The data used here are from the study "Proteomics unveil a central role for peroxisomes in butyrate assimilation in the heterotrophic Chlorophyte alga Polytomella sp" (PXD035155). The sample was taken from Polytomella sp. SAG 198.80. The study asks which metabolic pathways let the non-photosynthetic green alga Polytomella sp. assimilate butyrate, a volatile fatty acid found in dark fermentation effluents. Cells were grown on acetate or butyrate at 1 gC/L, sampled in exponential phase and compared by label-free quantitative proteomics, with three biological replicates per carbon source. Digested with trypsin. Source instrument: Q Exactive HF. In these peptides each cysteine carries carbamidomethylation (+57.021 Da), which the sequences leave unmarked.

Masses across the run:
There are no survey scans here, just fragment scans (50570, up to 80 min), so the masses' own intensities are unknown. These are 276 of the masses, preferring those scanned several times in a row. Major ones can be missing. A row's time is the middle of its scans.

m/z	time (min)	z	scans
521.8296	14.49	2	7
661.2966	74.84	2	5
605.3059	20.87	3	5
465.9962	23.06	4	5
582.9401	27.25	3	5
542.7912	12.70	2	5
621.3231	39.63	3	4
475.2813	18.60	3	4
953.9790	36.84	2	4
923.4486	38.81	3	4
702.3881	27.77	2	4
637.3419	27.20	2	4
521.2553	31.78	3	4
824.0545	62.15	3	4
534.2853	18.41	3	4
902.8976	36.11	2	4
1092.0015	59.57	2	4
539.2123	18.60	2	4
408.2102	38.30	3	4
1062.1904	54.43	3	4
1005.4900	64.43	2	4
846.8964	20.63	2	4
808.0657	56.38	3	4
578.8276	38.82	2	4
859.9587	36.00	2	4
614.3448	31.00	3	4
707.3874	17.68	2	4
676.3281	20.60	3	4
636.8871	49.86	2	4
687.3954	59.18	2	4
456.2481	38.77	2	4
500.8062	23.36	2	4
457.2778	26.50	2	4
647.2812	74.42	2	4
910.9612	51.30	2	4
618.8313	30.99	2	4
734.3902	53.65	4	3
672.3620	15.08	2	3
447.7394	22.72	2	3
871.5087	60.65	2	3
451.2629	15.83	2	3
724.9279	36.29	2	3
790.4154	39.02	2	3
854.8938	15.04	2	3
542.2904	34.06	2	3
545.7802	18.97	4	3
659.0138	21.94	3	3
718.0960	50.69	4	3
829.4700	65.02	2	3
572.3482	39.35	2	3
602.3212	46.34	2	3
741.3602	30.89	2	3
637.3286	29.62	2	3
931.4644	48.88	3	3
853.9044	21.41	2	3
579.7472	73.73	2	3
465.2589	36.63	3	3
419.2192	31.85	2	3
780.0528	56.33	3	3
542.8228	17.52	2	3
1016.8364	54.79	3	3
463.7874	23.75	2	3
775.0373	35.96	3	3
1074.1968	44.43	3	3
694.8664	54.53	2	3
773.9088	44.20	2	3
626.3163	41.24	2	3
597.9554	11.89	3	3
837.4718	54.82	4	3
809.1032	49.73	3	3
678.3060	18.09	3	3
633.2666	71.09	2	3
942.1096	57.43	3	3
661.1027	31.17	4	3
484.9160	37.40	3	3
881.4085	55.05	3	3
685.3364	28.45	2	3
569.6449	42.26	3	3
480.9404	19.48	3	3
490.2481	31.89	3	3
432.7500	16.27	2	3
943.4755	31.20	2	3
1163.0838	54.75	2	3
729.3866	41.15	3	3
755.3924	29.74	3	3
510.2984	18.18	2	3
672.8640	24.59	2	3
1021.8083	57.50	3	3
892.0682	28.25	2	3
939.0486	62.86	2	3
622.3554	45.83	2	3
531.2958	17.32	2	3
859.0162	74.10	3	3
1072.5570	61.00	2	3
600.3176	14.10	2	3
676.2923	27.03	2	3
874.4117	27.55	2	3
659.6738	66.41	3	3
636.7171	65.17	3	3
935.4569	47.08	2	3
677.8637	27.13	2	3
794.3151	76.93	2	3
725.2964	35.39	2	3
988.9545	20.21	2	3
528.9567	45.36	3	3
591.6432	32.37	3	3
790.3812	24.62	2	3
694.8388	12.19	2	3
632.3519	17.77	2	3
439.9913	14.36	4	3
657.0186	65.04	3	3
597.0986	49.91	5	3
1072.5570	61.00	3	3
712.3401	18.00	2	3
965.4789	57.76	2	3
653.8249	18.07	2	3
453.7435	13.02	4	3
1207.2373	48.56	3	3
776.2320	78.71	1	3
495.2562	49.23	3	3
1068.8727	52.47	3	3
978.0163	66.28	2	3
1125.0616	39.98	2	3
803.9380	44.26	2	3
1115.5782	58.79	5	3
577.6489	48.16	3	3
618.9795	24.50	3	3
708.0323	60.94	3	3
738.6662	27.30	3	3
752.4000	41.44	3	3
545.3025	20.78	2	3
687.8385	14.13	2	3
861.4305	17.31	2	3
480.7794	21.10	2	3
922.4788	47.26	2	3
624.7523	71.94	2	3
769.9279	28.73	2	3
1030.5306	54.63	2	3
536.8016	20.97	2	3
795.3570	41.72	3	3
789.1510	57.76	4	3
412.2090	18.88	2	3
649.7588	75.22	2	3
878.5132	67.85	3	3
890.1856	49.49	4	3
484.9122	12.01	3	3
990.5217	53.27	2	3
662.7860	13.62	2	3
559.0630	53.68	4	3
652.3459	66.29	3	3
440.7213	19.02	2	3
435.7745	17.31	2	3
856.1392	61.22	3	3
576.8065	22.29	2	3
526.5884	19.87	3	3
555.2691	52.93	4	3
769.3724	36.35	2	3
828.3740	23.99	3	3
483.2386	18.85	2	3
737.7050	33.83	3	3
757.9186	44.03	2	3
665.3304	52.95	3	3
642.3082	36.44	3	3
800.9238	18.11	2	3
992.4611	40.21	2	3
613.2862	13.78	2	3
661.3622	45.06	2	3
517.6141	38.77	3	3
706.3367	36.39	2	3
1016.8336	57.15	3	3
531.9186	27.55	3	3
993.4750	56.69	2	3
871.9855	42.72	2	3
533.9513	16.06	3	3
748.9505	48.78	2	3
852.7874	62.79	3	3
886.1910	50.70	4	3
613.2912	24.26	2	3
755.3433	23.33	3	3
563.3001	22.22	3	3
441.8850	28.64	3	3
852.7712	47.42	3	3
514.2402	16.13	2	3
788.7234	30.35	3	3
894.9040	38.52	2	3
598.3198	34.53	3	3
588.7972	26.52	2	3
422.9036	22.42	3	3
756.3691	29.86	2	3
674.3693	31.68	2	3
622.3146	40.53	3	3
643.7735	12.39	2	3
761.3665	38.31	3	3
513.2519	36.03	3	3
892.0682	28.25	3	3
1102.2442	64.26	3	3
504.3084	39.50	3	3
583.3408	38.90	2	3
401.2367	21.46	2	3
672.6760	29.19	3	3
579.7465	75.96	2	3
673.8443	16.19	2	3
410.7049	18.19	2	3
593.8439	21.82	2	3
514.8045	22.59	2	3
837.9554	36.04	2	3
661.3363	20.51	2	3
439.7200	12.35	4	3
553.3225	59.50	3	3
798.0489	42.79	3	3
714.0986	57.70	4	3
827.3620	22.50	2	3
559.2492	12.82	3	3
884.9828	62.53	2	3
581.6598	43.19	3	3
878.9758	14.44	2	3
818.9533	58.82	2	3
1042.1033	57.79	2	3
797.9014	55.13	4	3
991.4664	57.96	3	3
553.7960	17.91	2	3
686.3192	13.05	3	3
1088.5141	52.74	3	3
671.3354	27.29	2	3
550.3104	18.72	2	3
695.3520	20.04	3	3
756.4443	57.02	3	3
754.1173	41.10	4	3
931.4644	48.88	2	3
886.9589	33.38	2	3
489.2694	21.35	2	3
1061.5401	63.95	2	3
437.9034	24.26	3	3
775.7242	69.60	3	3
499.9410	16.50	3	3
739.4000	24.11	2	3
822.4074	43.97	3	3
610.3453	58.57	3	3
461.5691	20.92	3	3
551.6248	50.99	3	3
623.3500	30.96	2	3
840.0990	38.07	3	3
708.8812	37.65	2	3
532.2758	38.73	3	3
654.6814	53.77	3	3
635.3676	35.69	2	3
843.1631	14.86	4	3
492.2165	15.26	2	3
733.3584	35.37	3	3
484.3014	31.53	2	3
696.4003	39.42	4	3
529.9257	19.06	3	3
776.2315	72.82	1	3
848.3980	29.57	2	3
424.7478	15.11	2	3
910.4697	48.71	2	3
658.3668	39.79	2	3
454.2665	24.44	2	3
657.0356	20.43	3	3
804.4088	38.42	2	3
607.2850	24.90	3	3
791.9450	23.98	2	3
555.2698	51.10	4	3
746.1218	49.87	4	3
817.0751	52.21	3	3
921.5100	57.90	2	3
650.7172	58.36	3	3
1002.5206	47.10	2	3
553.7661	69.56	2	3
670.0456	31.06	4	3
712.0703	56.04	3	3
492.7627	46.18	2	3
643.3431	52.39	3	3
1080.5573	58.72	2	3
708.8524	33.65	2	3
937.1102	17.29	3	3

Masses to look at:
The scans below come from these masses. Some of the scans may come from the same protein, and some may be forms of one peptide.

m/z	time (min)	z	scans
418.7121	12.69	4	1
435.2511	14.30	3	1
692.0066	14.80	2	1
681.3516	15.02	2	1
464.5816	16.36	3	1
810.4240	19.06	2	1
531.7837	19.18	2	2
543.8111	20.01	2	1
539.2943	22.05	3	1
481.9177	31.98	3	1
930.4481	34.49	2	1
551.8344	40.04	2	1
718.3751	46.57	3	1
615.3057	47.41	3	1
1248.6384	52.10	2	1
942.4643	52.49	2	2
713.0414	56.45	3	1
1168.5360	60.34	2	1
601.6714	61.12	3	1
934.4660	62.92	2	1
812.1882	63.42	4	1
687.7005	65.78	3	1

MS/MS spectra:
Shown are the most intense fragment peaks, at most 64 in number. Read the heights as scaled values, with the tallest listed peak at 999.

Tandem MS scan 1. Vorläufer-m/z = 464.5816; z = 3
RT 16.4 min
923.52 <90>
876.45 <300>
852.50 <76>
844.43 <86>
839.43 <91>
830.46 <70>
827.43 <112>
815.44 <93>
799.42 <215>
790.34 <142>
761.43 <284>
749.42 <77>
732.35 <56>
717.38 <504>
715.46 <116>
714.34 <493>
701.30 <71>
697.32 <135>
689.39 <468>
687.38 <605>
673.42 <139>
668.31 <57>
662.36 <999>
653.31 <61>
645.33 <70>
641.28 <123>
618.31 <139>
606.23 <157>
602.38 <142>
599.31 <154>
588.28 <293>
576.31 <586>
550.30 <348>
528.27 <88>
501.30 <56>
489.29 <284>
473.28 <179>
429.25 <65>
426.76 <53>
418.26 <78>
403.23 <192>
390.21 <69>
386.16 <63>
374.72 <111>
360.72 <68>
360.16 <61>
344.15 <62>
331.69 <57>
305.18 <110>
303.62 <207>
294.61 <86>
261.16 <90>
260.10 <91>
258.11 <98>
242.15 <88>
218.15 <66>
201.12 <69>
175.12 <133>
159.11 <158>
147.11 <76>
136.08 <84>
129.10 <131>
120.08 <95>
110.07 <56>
Top hit: HEHDSLALALSAK
Probability: 0.99
Protein: Uncharacterized protein (PPAR00522_LOCUS21968, A0A7S0VWS2, Polytomella parva)
Identified fragments: imm(H) = 110.07; y1-H2O = 129.10; y1 = 147.11; y2-NH3 = 201.12; y2 = 218.15; b4++ = 260.10; b5-H2O++ = 294.61; b5++ = 303.62; y3 = 305.18; b6++ = 360.16; b3-H2O = 386.16; y4 = 418.26; y6 = 602.38; b5 = 606.23; y7 = 673.42; b6-H2O = 701.30; b7 = 790.34

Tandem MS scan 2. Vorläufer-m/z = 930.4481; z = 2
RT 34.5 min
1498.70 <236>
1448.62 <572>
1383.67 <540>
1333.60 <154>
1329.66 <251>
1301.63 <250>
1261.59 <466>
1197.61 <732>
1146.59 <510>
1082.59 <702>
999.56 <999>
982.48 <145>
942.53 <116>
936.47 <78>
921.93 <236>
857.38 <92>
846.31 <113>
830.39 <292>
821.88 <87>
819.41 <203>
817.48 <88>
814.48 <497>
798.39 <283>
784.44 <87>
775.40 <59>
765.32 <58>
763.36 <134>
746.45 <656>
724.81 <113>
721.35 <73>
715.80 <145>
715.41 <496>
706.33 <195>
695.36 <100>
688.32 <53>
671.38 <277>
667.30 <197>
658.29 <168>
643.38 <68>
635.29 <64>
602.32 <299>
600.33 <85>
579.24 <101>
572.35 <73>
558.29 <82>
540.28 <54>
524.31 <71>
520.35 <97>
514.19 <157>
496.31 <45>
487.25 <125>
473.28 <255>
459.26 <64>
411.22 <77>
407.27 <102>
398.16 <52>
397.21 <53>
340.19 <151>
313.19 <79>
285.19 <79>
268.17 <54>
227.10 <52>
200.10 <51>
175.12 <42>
Top hit: VTPDWDM[Oxidation]GQVLEGQLR
Probability: 0.99
Protein: GMP synthase [glutamine-hydrolyzing] (PPAR00522_LOCUS17703, A0A7S0YS74, Polytomella parva)
Identified fragments: y1 = 175.12; y4 = 473.28; internal-PDWD = 514.19; y5 = 602.32; y6 = 715.41; y14-CH4SO++ = 798.39; y7 = 814.48; y14-NH3++ = 821.88; y14++ = 830.39; p-NH3++ = 921.93; y8 = 942.53; y9 = 999.56; y10-CH4SO = 1082.59; y10 = 1146.59; y11-CH4SO = 1197.61

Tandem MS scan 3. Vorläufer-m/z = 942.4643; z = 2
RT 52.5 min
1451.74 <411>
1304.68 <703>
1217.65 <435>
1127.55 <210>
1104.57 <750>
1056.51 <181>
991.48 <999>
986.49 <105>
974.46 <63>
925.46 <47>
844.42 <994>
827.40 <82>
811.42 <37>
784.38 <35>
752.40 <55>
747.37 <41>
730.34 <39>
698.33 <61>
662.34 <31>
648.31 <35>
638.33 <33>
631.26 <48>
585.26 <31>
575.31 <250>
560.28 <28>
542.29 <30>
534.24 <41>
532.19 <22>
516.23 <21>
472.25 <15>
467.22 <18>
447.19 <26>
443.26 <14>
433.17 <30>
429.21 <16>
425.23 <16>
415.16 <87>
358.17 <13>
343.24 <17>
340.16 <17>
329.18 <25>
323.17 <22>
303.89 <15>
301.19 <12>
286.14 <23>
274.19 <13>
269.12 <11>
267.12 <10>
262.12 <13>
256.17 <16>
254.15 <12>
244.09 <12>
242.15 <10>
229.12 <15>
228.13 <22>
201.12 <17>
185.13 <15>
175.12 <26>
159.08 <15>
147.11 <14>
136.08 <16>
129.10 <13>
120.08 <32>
Top hit: EVGM[Oxidation]FSLLFPGDASLER
Probability: 0.99
Protein: GMP synthase [glutamine-hydrolyzing] (PPAR00522_LOCUS17703, A0A7S0YS74, Polytomella parva)
Identified fragments: imm(F) = 120.08; y1 = 175.12; a2 = 201.12; b2 = 229.12; internal-GDA = 244.09; b3 = 286.14; b4-H2O = 415.16; b4 = 433.17; y5 = 575.31; y7-NH3 = 730.34; y8 = 844.42; y9-NH3 = 974.46; y9 = 991.48; y10 = 1104.57; y11 = 1217.65; y12 = 1304.68; y13 = 1451.74

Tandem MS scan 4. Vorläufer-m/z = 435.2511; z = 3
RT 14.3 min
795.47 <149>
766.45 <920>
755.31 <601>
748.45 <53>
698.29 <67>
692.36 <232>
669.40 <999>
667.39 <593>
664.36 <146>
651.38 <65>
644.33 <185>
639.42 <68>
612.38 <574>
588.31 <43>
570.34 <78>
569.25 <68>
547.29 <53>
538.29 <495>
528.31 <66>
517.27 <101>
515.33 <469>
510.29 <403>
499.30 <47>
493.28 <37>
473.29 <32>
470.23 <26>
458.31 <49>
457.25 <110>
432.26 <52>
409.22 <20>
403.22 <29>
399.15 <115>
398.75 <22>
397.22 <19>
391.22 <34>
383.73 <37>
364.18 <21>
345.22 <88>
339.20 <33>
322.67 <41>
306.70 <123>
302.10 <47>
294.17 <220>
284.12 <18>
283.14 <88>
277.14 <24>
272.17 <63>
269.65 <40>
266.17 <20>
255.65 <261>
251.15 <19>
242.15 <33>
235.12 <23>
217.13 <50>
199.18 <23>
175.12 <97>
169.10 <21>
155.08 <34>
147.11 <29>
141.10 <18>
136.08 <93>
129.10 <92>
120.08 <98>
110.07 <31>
Top hit: RHPFPGPGLAVR
Probability: 0.99
Protein: GMP synthase [glutamine-hydrolyzing] (PPAR00522_LOCUS17703, A0A7S0YS74, Polytomella parva)
Identified fragments: imm(H) = 110.07; imm(F) = 120.08; internal-PG = 155.08; y1 = 175.12; internal-HP = 235.12; internal-GLA = 242.15; a2 = 266.17; b4++ = 269.65; b2-NH3 = 277.14; b2 = 294.17; y6++ = 306.70; internal-PGLA = 339.20; y3 = 345.22; y8++ = 383.73; b3 = 391.22; y4 = 458.31; internal-PGPGLA = 493.28; a4 = 510.29; y5 = 515.33; b4 = 538.29; y6 = 612.38; y7 = 669.40; b6 = 692.36; y8 = 766.45

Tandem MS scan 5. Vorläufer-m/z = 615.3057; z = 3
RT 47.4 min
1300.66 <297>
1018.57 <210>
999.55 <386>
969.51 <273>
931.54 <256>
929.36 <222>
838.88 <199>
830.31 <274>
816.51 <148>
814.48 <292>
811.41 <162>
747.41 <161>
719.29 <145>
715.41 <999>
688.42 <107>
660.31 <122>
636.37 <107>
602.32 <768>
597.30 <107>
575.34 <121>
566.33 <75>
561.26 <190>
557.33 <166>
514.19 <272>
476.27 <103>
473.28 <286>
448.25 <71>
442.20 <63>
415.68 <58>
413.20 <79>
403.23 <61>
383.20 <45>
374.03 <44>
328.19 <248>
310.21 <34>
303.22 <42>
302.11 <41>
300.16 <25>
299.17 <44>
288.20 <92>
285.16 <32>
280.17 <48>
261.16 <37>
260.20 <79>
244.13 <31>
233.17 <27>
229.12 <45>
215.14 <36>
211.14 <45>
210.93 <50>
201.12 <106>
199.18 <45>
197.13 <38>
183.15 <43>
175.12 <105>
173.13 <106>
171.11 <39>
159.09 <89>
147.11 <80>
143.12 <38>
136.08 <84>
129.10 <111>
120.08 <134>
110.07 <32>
Compared with scan 2, the neutral mass is about 15.99 Da lighter. The peaks in common include scan 2's y1, y4, y5, y6, y7 and y9.
Top hit: VTPDWDMGQVLEGQLR
Probability: 0.99
Protein: GMP synthase [glutamine-hydrolyzing] (PPAR00522_LOCUS17703, A0A7S0YS74, Polytomella parva)
Identified fragments: imm(W) = 159.09; a2 = 173.13; y1 = 175.12; b2 = 201.12; b3-H2O = 280.17; y2 = 288.20; b4 = 413.20; y4 = 473.28; internal-PDWD = 514.19; y5 = 602.32; y6 = 715.41; y7 = 814.48; y9 = 999.55

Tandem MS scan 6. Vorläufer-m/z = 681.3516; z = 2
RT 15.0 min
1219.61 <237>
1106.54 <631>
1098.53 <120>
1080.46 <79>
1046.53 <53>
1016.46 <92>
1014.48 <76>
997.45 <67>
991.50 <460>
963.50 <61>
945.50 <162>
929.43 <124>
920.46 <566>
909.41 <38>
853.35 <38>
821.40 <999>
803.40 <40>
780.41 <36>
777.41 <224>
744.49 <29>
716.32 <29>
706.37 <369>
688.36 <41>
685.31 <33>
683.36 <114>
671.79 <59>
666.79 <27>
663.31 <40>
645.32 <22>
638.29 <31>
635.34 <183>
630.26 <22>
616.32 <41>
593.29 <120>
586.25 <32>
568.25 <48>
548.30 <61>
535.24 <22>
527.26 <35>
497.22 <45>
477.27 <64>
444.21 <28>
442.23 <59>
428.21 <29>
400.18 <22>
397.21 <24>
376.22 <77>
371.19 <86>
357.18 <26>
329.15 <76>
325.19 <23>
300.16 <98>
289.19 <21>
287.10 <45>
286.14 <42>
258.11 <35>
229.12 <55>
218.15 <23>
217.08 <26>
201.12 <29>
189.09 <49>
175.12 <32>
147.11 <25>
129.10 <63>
Top hit: AALDAVDASATSAAK
Probability: 0.99
Protein: NADP-dependent oxidoreductase domain-containing protein (PPAR00522_LOCUS21660, A0A7S0VKS4, Polytomella parva)
Identified fragments: y1-H2O = 129.10; y1 = 147.11; internal-TS = 189.09; y2-NH3 = 201.12; y2 = 218.15; internal-LD = 229.12; internal-DAV = 286.14; y3 = 289.19; internal-ALD = 300.16; internal-AVDA = 357.18; b4 = 371.19; y4 = 376.22; b5 = 442.23; y5 = 477.27; y6 = 548.30; y7 = 635.34; y8-H2O = 688.36; y8 = 706.37; y9-H2O = 803.40; y9 = 821.40; y10 = 920.46; y11 = 991.50; y12 = 1106.54; y13 = 1219.61

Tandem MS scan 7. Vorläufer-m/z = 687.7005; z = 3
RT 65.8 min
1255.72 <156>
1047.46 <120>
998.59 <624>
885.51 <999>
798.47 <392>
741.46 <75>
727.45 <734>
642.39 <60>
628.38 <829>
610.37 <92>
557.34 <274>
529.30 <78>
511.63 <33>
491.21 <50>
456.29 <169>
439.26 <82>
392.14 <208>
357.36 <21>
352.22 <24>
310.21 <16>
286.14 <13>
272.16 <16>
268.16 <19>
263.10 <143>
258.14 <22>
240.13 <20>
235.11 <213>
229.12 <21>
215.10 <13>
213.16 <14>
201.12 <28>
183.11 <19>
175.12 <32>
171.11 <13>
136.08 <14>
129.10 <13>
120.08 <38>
Top hit: DFEVDSIGSILSAVATPALR
Probability: 0.99
Protein: Uncharacterized protein (PPAR00522_LOCUS21968, A0A7S0VWS2, Polytomella parva)
Identified fragments: imm(F) = 120.08; internal-IG = 171.11; y1 = 175.12; internal-SI-H2O = 183.11; internal-SI = 201.12; internal-VD = 215.10; internal-EV = 229.12; a2 = 235.11; internal-SIG-H2O = 240.13; internal-SIG = 258.14; b2 = 263.10; internal-LSA = 272.16; b3 = 392.14; y4-NH3 = 439.26; y4 = 456.29; b4 = 491.21; y5 = 557.34; y6-H2O = 610.37; y6 = 628.38; y7 = 727.45; y8 = 798.47; y9 = 885.51; y10 = 998.59; y13 = 1255.72

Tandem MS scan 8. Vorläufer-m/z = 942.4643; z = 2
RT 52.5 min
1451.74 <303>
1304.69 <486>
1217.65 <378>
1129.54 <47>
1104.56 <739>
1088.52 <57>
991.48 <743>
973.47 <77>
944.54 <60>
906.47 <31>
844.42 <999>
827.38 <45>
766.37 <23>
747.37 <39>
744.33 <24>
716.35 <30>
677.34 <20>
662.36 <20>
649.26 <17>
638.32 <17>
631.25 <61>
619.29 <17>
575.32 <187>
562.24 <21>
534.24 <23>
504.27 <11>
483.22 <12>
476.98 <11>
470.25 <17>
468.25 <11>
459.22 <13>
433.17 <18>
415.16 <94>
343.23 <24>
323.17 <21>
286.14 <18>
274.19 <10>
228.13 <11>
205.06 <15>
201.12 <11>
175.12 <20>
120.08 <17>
The same precursor as scan 3 and at about the same time. Shared peaks include that scan's y1, y5, y8, y9, y10, y11, y12 and y13.
Top hit: EVGM[Oxidation]FSLLFPGDASLER
Probability: 0.99
Protein: GMP synthase [glutamine-hydrolyzing] (PPAR00522_LOCUS17703, A0A7S0YS74, Polytomella parva)
Identified fragments: imm(F) = 120.08; y1 = 175.12; a2 = 201.12; internal-GM[Oxidation] = 205.06; b3 = 286.14; b4-H2O = 415.16; b4 = 433.17; y4 = 504.27; b5-H2O = 562.24; y5 = 575.32; b6-H2O = 649.26; y7 = 747.37; y8-NH3 = 827.38; y8 = 844.42; y9-H2O = 973.47; y9 = 991.48; y10 = 1104.56; y11 = 1217.65; y12 = 1304.69; y13 = 1451.74

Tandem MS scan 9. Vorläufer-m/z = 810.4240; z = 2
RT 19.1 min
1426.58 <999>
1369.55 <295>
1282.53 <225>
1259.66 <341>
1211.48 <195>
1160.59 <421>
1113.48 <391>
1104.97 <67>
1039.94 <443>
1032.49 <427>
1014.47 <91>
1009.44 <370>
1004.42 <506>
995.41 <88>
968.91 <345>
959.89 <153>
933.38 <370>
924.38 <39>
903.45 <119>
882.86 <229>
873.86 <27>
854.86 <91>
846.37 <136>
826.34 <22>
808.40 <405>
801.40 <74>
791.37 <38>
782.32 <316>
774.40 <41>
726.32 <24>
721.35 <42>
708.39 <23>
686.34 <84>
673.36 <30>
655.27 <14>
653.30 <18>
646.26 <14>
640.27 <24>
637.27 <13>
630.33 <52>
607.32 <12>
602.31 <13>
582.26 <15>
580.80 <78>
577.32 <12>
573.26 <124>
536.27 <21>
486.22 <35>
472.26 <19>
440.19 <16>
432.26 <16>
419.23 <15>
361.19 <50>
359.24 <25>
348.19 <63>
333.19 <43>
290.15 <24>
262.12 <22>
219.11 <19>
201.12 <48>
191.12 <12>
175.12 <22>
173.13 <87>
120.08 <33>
Top hit: GFGVVKEETAQDLAR
Probability: 0.99
Protein: NADP-dependent oxidoreductase domain-containing protein (PPAR00522_LOCUS21660, A0A7S0VKS4, Polytomella parva)
Identified fragments: imm(F) = 120.08; y1 = 175.12; b3 = 262.12; a4 = 333.19; y3 = 359.24; b4 = 361.19; y10++ = 580.80; y11++ = 630.33; y6 = 673.36; y13++ = 708.39; y7 = 774.40; p-H2O++ = 801.40; y8 = 903.45; y9 = 1032.49; y10 = 1160.59; y11 = 1259.66

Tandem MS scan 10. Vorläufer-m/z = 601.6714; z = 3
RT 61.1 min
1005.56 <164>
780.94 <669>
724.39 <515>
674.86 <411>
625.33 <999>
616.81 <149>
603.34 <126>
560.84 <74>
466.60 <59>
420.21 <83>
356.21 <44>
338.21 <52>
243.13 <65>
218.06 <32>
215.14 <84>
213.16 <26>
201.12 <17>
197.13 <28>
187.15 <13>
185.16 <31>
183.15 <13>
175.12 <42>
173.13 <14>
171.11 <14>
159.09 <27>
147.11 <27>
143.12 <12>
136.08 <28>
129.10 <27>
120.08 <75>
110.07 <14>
Top hit: ELLVVPAVQAIVESTGR + a sodium ion in place of a proton (+21.982 Da) (site open)
Probability: 0.40
Lower-ranked matches: other (0.60)
Protein: NADP-dependent oxidoreductase domain-containing protein (PPAR00522_LOCUS21660, A0A7S0VKS4, Polytomella parva), if the peptide is right
Identified fragments: internal-AV-CO = 143.12; internal-AV = 171.11; y1 = 175.12; internal-LV-CO = 185.16; internal-VP = 197.13; internal-LV = 213.16; a2 = 215.14; b2 = 243.13; b3-H2O = 338.21; y4 = 420.21; y12-NH3++ = 616.81; y12++ = 625.33; y13++ = 674.86; y14++ = 724.39; y15++ = 780.94

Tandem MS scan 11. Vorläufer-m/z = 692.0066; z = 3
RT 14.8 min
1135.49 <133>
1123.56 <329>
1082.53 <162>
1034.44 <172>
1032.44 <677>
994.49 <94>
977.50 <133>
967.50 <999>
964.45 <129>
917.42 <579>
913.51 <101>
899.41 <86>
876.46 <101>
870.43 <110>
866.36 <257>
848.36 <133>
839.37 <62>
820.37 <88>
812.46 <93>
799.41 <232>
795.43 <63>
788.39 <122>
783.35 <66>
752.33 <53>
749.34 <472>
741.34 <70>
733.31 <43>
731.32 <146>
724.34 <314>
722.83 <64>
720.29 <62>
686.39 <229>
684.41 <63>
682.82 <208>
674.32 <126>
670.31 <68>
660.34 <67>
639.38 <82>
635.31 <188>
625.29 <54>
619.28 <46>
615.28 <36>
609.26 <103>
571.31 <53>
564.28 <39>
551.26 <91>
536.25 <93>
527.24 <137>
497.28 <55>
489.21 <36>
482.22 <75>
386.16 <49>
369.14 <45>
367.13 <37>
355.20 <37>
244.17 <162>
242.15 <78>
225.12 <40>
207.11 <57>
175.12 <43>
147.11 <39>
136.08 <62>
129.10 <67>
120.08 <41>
Top hit: IQEQLENHDPACGPLQPK
Probability: 0.90
Protein: Uncharacterized protein (PPAR00522_LOCUS21968, A0A7S0VWS2, Polytomella parva)
Identified fragments: y1-H2O = 129.10; y1 = 147.11; b2-NH3 = 225.12; b2 = 242.15; y2 = 244.17; y3-NH3 = 355.20; internal-NHD = 367.13; b4-NH3 = 482.22; y6 = 639.38; y13-H2O++ = 722.83; y14++ = 788.39; y7 = 799.41; b17++ = 964.45; y9 = 967.50; y10 = 1082.53

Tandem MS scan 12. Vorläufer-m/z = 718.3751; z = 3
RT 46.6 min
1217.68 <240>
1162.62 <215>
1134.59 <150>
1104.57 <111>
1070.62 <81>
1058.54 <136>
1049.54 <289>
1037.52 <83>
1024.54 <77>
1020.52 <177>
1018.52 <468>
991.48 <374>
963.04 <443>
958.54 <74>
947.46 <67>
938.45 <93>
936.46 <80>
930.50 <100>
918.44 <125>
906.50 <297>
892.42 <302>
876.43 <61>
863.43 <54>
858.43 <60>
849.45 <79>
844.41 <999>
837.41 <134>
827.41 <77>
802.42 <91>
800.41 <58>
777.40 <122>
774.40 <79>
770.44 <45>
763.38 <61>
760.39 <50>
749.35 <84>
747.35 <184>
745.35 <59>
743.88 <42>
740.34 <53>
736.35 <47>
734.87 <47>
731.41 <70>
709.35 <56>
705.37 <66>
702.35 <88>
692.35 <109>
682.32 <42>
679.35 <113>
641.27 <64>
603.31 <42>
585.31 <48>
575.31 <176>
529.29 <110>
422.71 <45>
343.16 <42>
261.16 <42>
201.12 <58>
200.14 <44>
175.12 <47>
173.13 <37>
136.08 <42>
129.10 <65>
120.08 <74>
Against scan 3, this peptide measures about 269.19 Da heavier. Recurring here: scan 3's y1, y5, y8, y9 and y10. Shifted by that mass: scan 3's b4 to 702.35 (b6 here).
Top hit: IREVGM[Oxidation]FSLLFPGDASLER
Probability: 0.99
Protein: GMP synthase [glutamine-hydrolyzing] (PPAR00522_LOCUS17703, A0A7S0YS74, Polytomella parva)
Identified fragments: imm(F) = 120.08; y1 = 175.12; y8++ = 422.71; y5 = 575.31; b6 = 702.35; y7 = 747.35; y8 = 844.41; b8-H2O = 918.44; b8 = 936.46; y9 = 991.48; y18++ = 1020.52; b9 = 1049.54; y10 = 1104.57; b10 = 1162.62

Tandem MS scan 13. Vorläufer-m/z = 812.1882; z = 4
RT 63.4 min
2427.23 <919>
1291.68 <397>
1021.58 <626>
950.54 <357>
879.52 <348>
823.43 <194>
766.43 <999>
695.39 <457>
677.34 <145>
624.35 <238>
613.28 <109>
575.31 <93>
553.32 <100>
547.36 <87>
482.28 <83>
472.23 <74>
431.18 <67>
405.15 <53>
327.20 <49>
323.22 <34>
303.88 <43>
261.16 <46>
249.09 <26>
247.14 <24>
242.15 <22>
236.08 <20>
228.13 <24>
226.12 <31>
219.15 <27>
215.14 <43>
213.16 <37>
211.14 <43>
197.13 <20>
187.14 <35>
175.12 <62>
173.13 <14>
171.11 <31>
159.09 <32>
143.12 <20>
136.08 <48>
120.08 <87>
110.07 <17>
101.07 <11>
Top hit: SSTM[Oxidation]VTPLLHGLPMASLSAAELAALAAAAAVHR picked at isotope +1
Probability: 0.55
Lower-ranked matches: SSTMVTPLLHGLPM[Oxidation]ASLSAAELAALAAAAAVHR picked at isotope +1 (0.30)
Same sequence; the site is what is uncertain.
Protein: Uncharacterized protein (PPAR00522_LOCUS21968, A0A7S0VWS2, Polytomella parva)
Identified fragments, assuming the first: imm(H) = 110.07; internal-GL-CO = 143.12; internal-GL = 171.11; y1 = 175.12; internal-PL = 211.14; internal-AAV = 242.15; internal-AALA = 327.20; y4 = 482.28; y5 = 553.32; y6 = 624.35; y7 = 695.39; y8 = 766.43; y9 = 879.52; y10 = 950.54; y11 = 1021.58

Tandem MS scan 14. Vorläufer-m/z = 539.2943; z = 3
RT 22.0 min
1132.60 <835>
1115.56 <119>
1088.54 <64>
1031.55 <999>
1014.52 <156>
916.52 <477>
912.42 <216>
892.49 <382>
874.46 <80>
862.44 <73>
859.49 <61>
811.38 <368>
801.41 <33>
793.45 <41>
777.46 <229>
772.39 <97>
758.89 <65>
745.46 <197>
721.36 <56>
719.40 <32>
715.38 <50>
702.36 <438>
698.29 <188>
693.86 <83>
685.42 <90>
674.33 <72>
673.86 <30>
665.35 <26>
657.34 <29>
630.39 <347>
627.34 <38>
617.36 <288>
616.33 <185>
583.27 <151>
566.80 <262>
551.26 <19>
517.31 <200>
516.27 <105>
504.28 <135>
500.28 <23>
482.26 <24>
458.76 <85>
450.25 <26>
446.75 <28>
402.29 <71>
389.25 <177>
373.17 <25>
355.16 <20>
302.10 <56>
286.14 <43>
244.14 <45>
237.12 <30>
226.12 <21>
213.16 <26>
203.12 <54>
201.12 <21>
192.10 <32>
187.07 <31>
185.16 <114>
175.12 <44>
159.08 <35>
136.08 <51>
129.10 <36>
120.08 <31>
Top hit: VLGDVTDGNKLDTLR
Probability: 0.99
Protein: GMP synthase [glutamine-hydrolyzing] (PPAR00522_LOCUS17703, A0A7S0YS74, Polytomella parva)
Identified fragments: y1 = 175.12; a2 = 185.16; internal-VT = 201.12; b2 = 213.16; internal-LGD = 286.14; internal-GDVT = 373.17; y3 = 389.25; y8-NH3++ = 450.25; y8++ = 458.76; y4 = 504.28; y9++ = 516.27; y10++ = 566.80; y11++ = 616.33; y5 = 617.36; y13++ = 702.36; y6 = 745.46; y14++ = 758.89; y7 = 859.49; y8 = 916.52; y9-NH3 = 1014.52; y9 = 1031.55; y10-NH3 = 1115.56; y10 = 1132.60
Probably mixed in: YTLDNYMR, charge 2, m/z 538.25; its peaks: y4 = 583.27; y5 = 698.29; y6 = 811.38; y7 = 912.42

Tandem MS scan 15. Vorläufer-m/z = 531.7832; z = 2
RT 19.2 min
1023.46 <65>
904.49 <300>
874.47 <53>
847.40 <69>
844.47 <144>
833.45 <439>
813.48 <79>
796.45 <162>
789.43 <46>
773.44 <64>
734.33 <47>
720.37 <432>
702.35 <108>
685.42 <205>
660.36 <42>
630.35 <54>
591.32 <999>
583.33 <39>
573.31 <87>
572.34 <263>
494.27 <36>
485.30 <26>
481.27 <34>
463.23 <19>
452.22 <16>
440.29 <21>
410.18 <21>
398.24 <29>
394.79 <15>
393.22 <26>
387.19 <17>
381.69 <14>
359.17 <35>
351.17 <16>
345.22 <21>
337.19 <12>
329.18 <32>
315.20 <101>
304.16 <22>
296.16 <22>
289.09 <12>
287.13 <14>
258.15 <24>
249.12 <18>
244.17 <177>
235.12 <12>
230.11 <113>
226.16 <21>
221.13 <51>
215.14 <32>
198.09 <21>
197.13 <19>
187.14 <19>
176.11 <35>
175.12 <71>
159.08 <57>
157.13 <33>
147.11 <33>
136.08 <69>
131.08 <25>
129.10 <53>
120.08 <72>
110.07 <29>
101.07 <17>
Top hit: SAALEPTFAR
Probability: 0.99
Protein: NADP-dependent oxidoreductase domain-containing protein (PPAR00522_LOCUS21660, A0A7S0VKS4, Polytomella parva)
Identified fragments: imm(F) = 120.08; a2 = 131.08; b2 = 159.08; y1 = 175.12; internal-TF-CO = 221.13; b3 = 230.11; internal-TF = 249.12; y5++ = 296.16; y3 = 393.22; y4 = 494.27; y5 = 591.32; y6-H2O = 702.35; y6 = 720.37; y7 = 833.45; y8 = 904.49

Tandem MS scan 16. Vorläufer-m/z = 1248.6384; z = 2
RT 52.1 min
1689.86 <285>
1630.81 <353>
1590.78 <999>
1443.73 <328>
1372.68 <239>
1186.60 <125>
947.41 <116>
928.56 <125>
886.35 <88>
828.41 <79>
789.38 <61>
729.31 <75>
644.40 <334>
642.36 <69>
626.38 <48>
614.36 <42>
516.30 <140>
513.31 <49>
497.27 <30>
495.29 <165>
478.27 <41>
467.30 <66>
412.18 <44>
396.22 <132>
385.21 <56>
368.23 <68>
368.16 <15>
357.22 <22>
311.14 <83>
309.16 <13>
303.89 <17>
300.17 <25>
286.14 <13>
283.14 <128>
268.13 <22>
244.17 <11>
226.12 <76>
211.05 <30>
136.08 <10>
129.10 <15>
Top hit: FYTPQGLVFADAEEGGAVKPSTVL
Probability: 0.90
Protein: NADP-dependent oxidoreductase domain-containing protein (PPAR00522_LOCUS21660, A0A7S0VKS4, Polytomella parva)
Identified fragments: imm(Y) = 136.08; internal-PQ = 226.12; internal-PST-H2O = 268.13; a2 = 283.14; internal-PST = 286.14; b2 = 311.14; internal-PSTV = 385.21; internal-PQGL = 396.22; b3 = 412.18; internal-PQGLV = 495.29; y5 = 516.30; y6-H2O = 626.38; internal-PQGLVF = 642.36; y6 = 644.40; b7-H2O = 789.38; y10 = 928.56; y14 = 1372.68; y15 = 1443.73; y16 = 1590.78; y17 = 1689.86

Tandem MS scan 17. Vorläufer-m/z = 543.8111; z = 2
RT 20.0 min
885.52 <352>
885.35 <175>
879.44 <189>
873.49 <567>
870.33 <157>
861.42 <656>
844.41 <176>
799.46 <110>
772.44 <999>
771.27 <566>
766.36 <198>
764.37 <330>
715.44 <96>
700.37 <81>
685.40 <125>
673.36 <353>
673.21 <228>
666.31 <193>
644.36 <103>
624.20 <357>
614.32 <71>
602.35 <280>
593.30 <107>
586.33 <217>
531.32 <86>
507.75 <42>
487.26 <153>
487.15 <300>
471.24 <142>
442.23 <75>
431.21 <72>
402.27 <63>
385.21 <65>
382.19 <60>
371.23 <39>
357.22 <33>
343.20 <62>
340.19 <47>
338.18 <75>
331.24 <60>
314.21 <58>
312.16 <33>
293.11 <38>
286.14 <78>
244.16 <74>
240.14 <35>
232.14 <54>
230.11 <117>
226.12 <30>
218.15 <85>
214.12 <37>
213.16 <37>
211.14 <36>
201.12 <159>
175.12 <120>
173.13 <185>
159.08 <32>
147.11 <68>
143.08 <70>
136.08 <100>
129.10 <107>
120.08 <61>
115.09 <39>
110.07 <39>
Top hit: AAATGLAEAIAK
Probability: 0.99
Protein: Uncharacterized protein (PPAR00522_LOCUS21968, A0A7S0VWS2, Polytomella parva)
Identified fragments: a2 = 115.09; y1-H2O = 129.10; b2 = 143.08; y1 = 147.11; y2-NH3 = 201.12; b3 = 214.12; y2 = 218.15; y3-NH3 = 314.21; y3 = 331.24; y4 = 402.27; y5 = 531.32; y6 = 602.35; y7 = 715.44; y9 = 873.49

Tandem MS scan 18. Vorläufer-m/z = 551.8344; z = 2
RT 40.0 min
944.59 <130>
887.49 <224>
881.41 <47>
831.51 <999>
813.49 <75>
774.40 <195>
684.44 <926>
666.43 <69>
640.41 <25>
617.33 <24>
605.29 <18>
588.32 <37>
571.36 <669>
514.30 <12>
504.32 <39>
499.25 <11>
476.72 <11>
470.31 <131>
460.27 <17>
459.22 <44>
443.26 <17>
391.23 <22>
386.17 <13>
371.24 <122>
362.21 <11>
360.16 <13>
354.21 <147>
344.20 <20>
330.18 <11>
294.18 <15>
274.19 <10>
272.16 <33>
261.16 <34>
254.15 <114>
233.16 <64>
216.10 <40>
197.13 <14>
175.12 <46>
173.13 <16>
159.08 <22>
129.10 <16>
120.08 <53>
Top hit: ASLFLTVPVR
Probability: 0.99
Protein: NADP-dependent oxidoreductase domain-containing protein (PPAR00522_LOCUS21660, A0A7S0VKS4, Polytomella parva)
Identified fragments: imm(F) = 120.08; y1 = 175.12; internal-VP = 197.13; internal-LF-CO = 233.16; b3-H2O = 254.15; internal-LF = 261.16; b3 = 272.16; y2 = 274.19; internal-FLT-H2O = 344.20; y3-NH3 = 354.21; internal-FLT = 362.21; y3 = 371.24; y4 = 470.31; b5-H2O = 514.30; y5 = 571.36; y6-H2O = 666.43; y6 = 684.44; y7-H2O = 813.49; y7 = 831.51; y8 = 944.59

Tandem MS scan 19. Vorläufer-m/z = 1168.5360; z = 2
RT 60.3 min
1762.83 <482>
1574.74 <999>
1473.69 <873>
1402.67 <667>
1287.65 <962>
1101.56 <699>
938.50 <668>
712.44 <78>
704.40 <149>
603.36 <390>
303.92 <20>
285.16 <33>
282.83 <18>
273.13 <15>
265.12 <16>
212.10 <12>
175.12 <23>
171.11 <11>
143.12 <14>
Top hit: AVNSSDGMTADWYSFTPAFLR
Probability: 0.99
Protein: GMP synthase [glutamine-hydrolyzing] (PPAR00522_LOCUS17703, A0A7S0YS74, Polytomella parva)
Identified fragments: a2 = 143.12; b2 = 171.11; y1 = 175.12; b3 = 285.16; y5 = 603.36; y6 = 704.40; y8 = 938.50; y9 = 1101.56; y10 = 1287.65; y11 = 1402.67; y12 = 1473.69; y13 = 1574.74; y15 = 1762.83

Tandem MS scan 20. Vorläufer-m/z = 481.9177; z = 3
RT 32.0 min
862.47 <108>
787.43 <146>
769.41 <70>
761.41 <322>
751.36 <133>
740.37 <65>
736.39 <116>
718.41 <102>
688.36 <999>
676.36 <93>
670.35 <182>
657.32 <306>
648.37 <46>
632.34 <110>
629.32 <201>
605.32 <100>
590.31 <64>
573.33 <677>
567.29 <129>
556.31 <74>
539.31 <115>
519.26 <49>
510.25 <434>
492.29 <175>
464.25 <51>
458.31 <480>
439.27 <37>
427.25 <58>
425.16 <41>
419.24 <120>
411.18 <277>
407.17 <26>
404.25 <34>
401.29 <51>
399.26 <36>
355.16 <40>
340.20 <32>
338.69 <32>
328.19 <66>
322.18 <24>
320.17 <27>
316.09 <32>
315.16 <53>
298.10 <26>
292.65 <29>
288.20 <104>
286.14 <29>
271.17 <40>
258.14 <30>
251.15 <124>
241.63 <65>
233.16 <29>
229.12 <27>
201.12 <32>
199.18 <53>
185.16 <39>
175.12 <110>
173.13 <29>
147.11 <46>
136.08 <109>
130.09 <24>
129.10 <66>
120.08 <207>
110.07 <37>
Top hit: LHCVFVDN[Deamidated]GLLR
Probability: 0.99
Protein: GMP synthase [glutamine-hydrolyzing] (PPAR00522_LOCUS17703, A0A7S0YS74, Polytomella parva)
Identified fragments: imm(H) = 110.07; imm(F) = 120.08; y1 = 175.12; b2 = 251.15; internal-N[Deamidated]GL = 286.14; y2 = 288.20; internal-HC = 298.10; y3 = 401.29; internal-CVF = 407.17; b3 = 411.18; y4 = 458.31; b4 = 510.25; y5-NH3 = 556.31; y5 = 573.33; a5 = 629.32; b5 = 657.32; y6-H2O = 670.35; y6 = 688.36; y7-H2O = 769.41; y7 = 787.43

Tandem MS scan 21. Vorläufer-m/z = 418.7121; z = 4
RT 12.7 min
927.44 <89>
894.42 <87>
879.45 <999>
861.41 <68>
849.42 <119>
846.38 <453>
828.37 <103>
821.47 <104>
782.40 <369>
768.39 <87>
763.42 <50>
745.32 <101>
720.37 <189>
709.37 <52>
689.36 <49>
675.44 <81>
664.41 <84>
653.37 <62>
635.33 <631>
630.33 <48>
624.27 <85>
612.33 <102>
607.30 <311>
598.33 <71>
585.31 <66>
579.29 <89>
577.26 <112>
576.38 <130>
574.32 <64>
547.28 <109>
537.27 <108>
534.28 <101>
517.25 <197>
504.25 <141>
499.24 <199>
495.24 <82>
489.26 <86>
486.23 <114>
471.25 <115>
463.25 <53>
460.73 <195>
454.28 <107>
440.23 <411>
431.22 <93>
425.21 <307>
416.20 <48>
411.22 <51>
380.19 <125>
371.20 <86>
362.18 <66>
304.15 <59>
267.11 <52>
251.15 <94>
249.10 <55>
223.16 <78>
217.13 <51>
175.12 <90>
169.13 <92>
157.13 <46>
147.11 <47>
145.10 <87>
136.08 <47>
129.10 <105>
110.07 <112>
Top hit: EHLHLPVTCVDHSK
Probability: 0.99
Protein: GMP synthase [glutamine-hydrolyzing] (PPAR00522_LOCUS17703, A0A7S0YS74, Polytomella parva)
Identified fragments: imm(H) = 110.07; y1-H2O = 129.10; y1 = 147.11; b2-H2O = 249.10; b2 = 267.11; b3-H2O = 362.18; y3 = 371.20; b3 = 380.19; y4 = 486.23; a4 = 489.26; b4-H2O = 499.24; b4 = 517.25; b5-H2O = 612.33; b5 = 630.33; b6-H2O = 709.37; y6 = 745.32; y7-H2O = 828.37; y7 = 846.38; y8-H2O = 927.44
Probably mixed in: HRPSEIEASPIHIGK, charge 4, m/z 418.48; its peaks: y4 = 454.28; b5 = 607.30; y6 = 664.41; b7 = 849.42

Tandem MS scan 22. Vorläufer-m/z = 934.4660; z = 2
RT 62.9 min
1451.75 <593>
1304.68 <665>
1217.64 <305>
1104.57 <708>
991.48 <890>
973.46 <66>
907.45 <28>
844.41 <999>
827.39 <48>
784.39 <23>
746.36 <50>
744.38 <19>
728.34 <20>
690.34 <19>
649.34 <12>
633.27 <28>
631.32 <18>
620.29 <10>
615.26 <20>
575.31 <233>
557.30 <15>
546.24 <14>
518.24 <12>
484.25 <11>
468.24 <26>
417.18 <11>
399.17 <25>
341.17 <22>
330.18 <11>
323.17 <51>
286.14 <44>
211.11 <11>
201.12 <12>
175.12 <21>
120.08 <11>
Relative to scan 3, this peptide measures about 16.00 Da lighter. Shared peaks include that scan's y1, y5, y8, y9, y10, y11, y12 and y13. Moved by the same mass: scan 3's b4 to 417.18.
Top hit: EVGMFSLLFPGDASLER
Probability: 0.99
Protein: GMP synthase [glutamine-hydrolyzing] (PPAR00522_LOCUS17703, A0A7S0YS74, Polytomella parva)
Identified fragments: imm(F) = 120.08; y1 = 175.12; a2 = 201.12; b2-H2O = 211.11; b3 = 286.14; b4-H2O = 399.17; b4 = 417.18; b5-H2O = 546.24; y5-H2O = 557.30; y5 = 575.31; b6-H2O = 633.27; y6 = 690.34; b7-H2O = 746.36; y8-NH3 = 827.39; y8 = 844.41; y9-H2O = 973.46; y9 = 991.48; y10 = 1104.57; y11 = 1217.64; y12 = 1304.68; y13 = 1451.75

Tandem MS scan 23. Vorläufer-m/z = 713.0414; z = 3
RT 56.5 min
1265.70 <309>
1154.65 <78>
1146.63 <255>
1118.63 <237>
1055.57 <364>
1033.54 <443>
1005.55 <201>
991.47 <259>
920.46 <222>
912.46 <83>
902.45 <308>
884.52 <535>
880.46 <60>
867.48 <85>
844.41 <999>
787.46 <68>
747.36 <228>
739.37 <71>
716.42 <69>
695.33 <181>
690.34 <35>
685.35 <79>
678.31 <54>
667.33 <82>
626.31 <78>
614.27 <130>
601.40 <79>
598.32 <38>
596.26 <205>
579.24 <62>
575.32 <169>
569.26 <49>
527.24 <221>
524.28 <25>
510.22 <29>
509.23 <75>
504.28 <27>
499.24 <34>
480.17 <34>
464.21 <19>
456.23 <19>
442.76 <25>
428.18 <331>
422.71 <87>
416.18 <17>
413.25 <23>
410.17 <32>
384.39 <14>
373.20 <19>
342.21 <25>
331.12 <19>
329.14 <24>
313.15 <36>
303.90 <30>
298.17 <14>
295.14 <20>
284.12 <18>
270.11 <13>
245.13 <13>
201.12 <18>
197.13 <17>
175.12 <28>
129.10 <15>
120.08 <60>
Relative to scan 12, this peptide measures about 16.00 Da lighter. The peaks in common include scan 12's y1, y5, y7, y8, y8++ and y9. Shifted by that mass: scan 12's b8 to 920.46, b9 to 1033.54, b10 to 1146.63.
Top hit: IREVGMFSLLFPGDASLER
Probability: 0.99
Protein: GMP synthase [glutamine-hydrolyzing] (PPAR00522_LOCUS17703, A0A7S0YS74, Polytomella parva)
Identified fragments: imm(F) = 120.08; y1 = 175.12; internal-SL = 201.12; internal-FP = 245.13; internal-PGD = 270.11; internal-GDAS = 331.12; y8++ = 422.71; internal-PGDAS = 428.18; y4 = 504.28; y5 = 575.32; y6 = 690.34; y7 = 747.36; y8 = 844.41; b8-H2O = 902.45; b8 = 920.46; y9 = 991.47; a9 = 1005.55; b9 = 1033.54; a10 = 1118.63; b10 = 1146.63
Probably mixed in: AGAGLAAGAVGALVGNPADLSLIR, charge 3, m/z 712.07; its peaks: y5 = 601.40; y7 = 787.46; y8 = 884.52; y10 = 1055.57; y11 = 1154.65

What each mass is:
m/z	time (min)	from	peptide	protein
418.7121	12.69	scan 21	EHLHLPVTCVDHSK	GMP synthase [glutamine-hydrolyzing] (A0A7S0YS74)
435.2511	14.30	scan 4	RHPFPGPGLAVR	GMP synthase [glutamine-hydrolyzing] (A0A7S0YS74)
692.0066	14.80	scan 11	IQEQLENHDPACGPLQPK	Uncharacterized protein (A0A7S0VWS2)
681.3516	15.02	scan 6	AALDAVDASATSAAK	NADP-dependent oxidoreductase domain-containing protein (A0A7S0VKS4)
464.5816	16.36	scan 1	HEHDSLALALSAK	Uncharacterized protein (A0A7S0VWS2)
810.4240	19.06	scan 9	GFGVVKEETAQDLAR	NADP-dependent oxidoreductase domain-containing protein (A0A7S0VKS4)
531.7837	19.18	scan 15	SAALEPTFAR	NADP-dependent oxidoreductase domain-containing protein (A0A7S0VKS4)
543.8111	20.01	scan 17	AAATGLAEAIAK	Uncharacterized protein (A0A7S0VWS2)
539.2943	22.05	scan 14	VLGDVTDGNKLDTLR	GMP synthase [glutamine-hydrolyzing] (A0A7S0YS74)
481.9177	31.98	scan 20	LHCVFVDN[Deamidated]GLLR	GMP synthase [glutamine-hydrolyzing] (A0A7S0YS74)
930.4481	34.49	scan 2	VTPDWDM[Oxidation]GQVLEGQLR	GMP synthase [glutamine-hydrolyzing] (A0A7S0YS74)
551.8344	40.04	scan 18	ASLFLTVPVR	NADP-dependent oxidoreductase domain-containing protein (A0A7S0VKS4)
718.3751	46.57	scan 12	IREVGM[Oxidation]FSLLFPGDASLER	GMP synthase [glutamine-hydrolyzing] (A0A7S0YS74)
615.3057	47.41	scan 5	VTPDWDMGQVLEGQLR	GMP synthase [glutamine-hydrolyzing] (A0A7S0YS74)
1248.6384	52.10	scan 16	FYTPQGLVFADAEEGGAVKPSTVL	NADP-dependent oxidoreductase domain-containing protein (A0A7S0VKS4)
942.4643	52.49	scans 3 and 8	EVGM[Oxidation]FSLLFPGDASLER	GMP synthase [glutamine-hydrolyzing] (A0A7S0YS74)
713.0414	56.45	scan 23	IREVGMFSLLFPGDASLER	GMP synthase [glutamine-hydrolyzing] (A0A7S0YS74)
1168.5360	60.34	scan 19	AVNSSDGMTADWYSFTPAFLR	GMP synthase [glutamine-hydrolyzing] (A0A7S0YS74)
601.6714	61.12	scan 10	ELLVVPAVQAIVESTGR with a sodium ion in place of a proton (+21.982 Da); the site is not settled (only a guess)	NADP-dependent oxidoreductase domain-containing protein (A0A7S0VKS4), if the peptide is right
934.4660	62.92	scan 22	EVGMFSLLFPGDASLER	GMP synthase [glutamine-hydrolyzing] (A0A7S0YS74)
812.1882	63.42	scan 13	SSTM[Oxidation]VTPLLHGLPMASLSAAELAALAAAAAVHR picked at isotope +1 (site uncertain)	Uncharacterized protein (A0A7S0VWS2)
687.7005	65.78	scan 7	DFEVDSIGSILSAVATPALR	Uncharacterized protein (A0A7S0VWS2)

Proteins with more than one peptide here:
- Scans 1, 7, 11, 13 and 17: 5 peptides of Uncharacterized protein (PPAR00522_LOCUS21968, A0A7S0VWS2, Polytomella parva). These scans cover residues 169-181, 262-273, 316-333, 372-391 and 444-476 of its 527 residues.
- Scans 2, 3, 4, 5, 8, 12, 14, 19, 20, 21, 22 and 23: 8 peptides of GMP synthase [glutamine-hydrolyzing] (PPAR00522_LOCUS17703, A0A7S0YS74, Polytomella parva). These scans cover residues 25-43, 201-216, 253-264, 277-290, 406-432 and 481-501 of its 532 residues.
- Scans 6, 9, 15, 16 and 18: 5 peptides of NADP-dependent oxidoreductase domain-containing protein (PPAR00522_LOCUS21660, A0A7S0VKS4, Polytomella parva). These scans cover residues 69-93, 155-164, 379-393 and 406-429 of its 429 residues. Scan 10 may belong here too.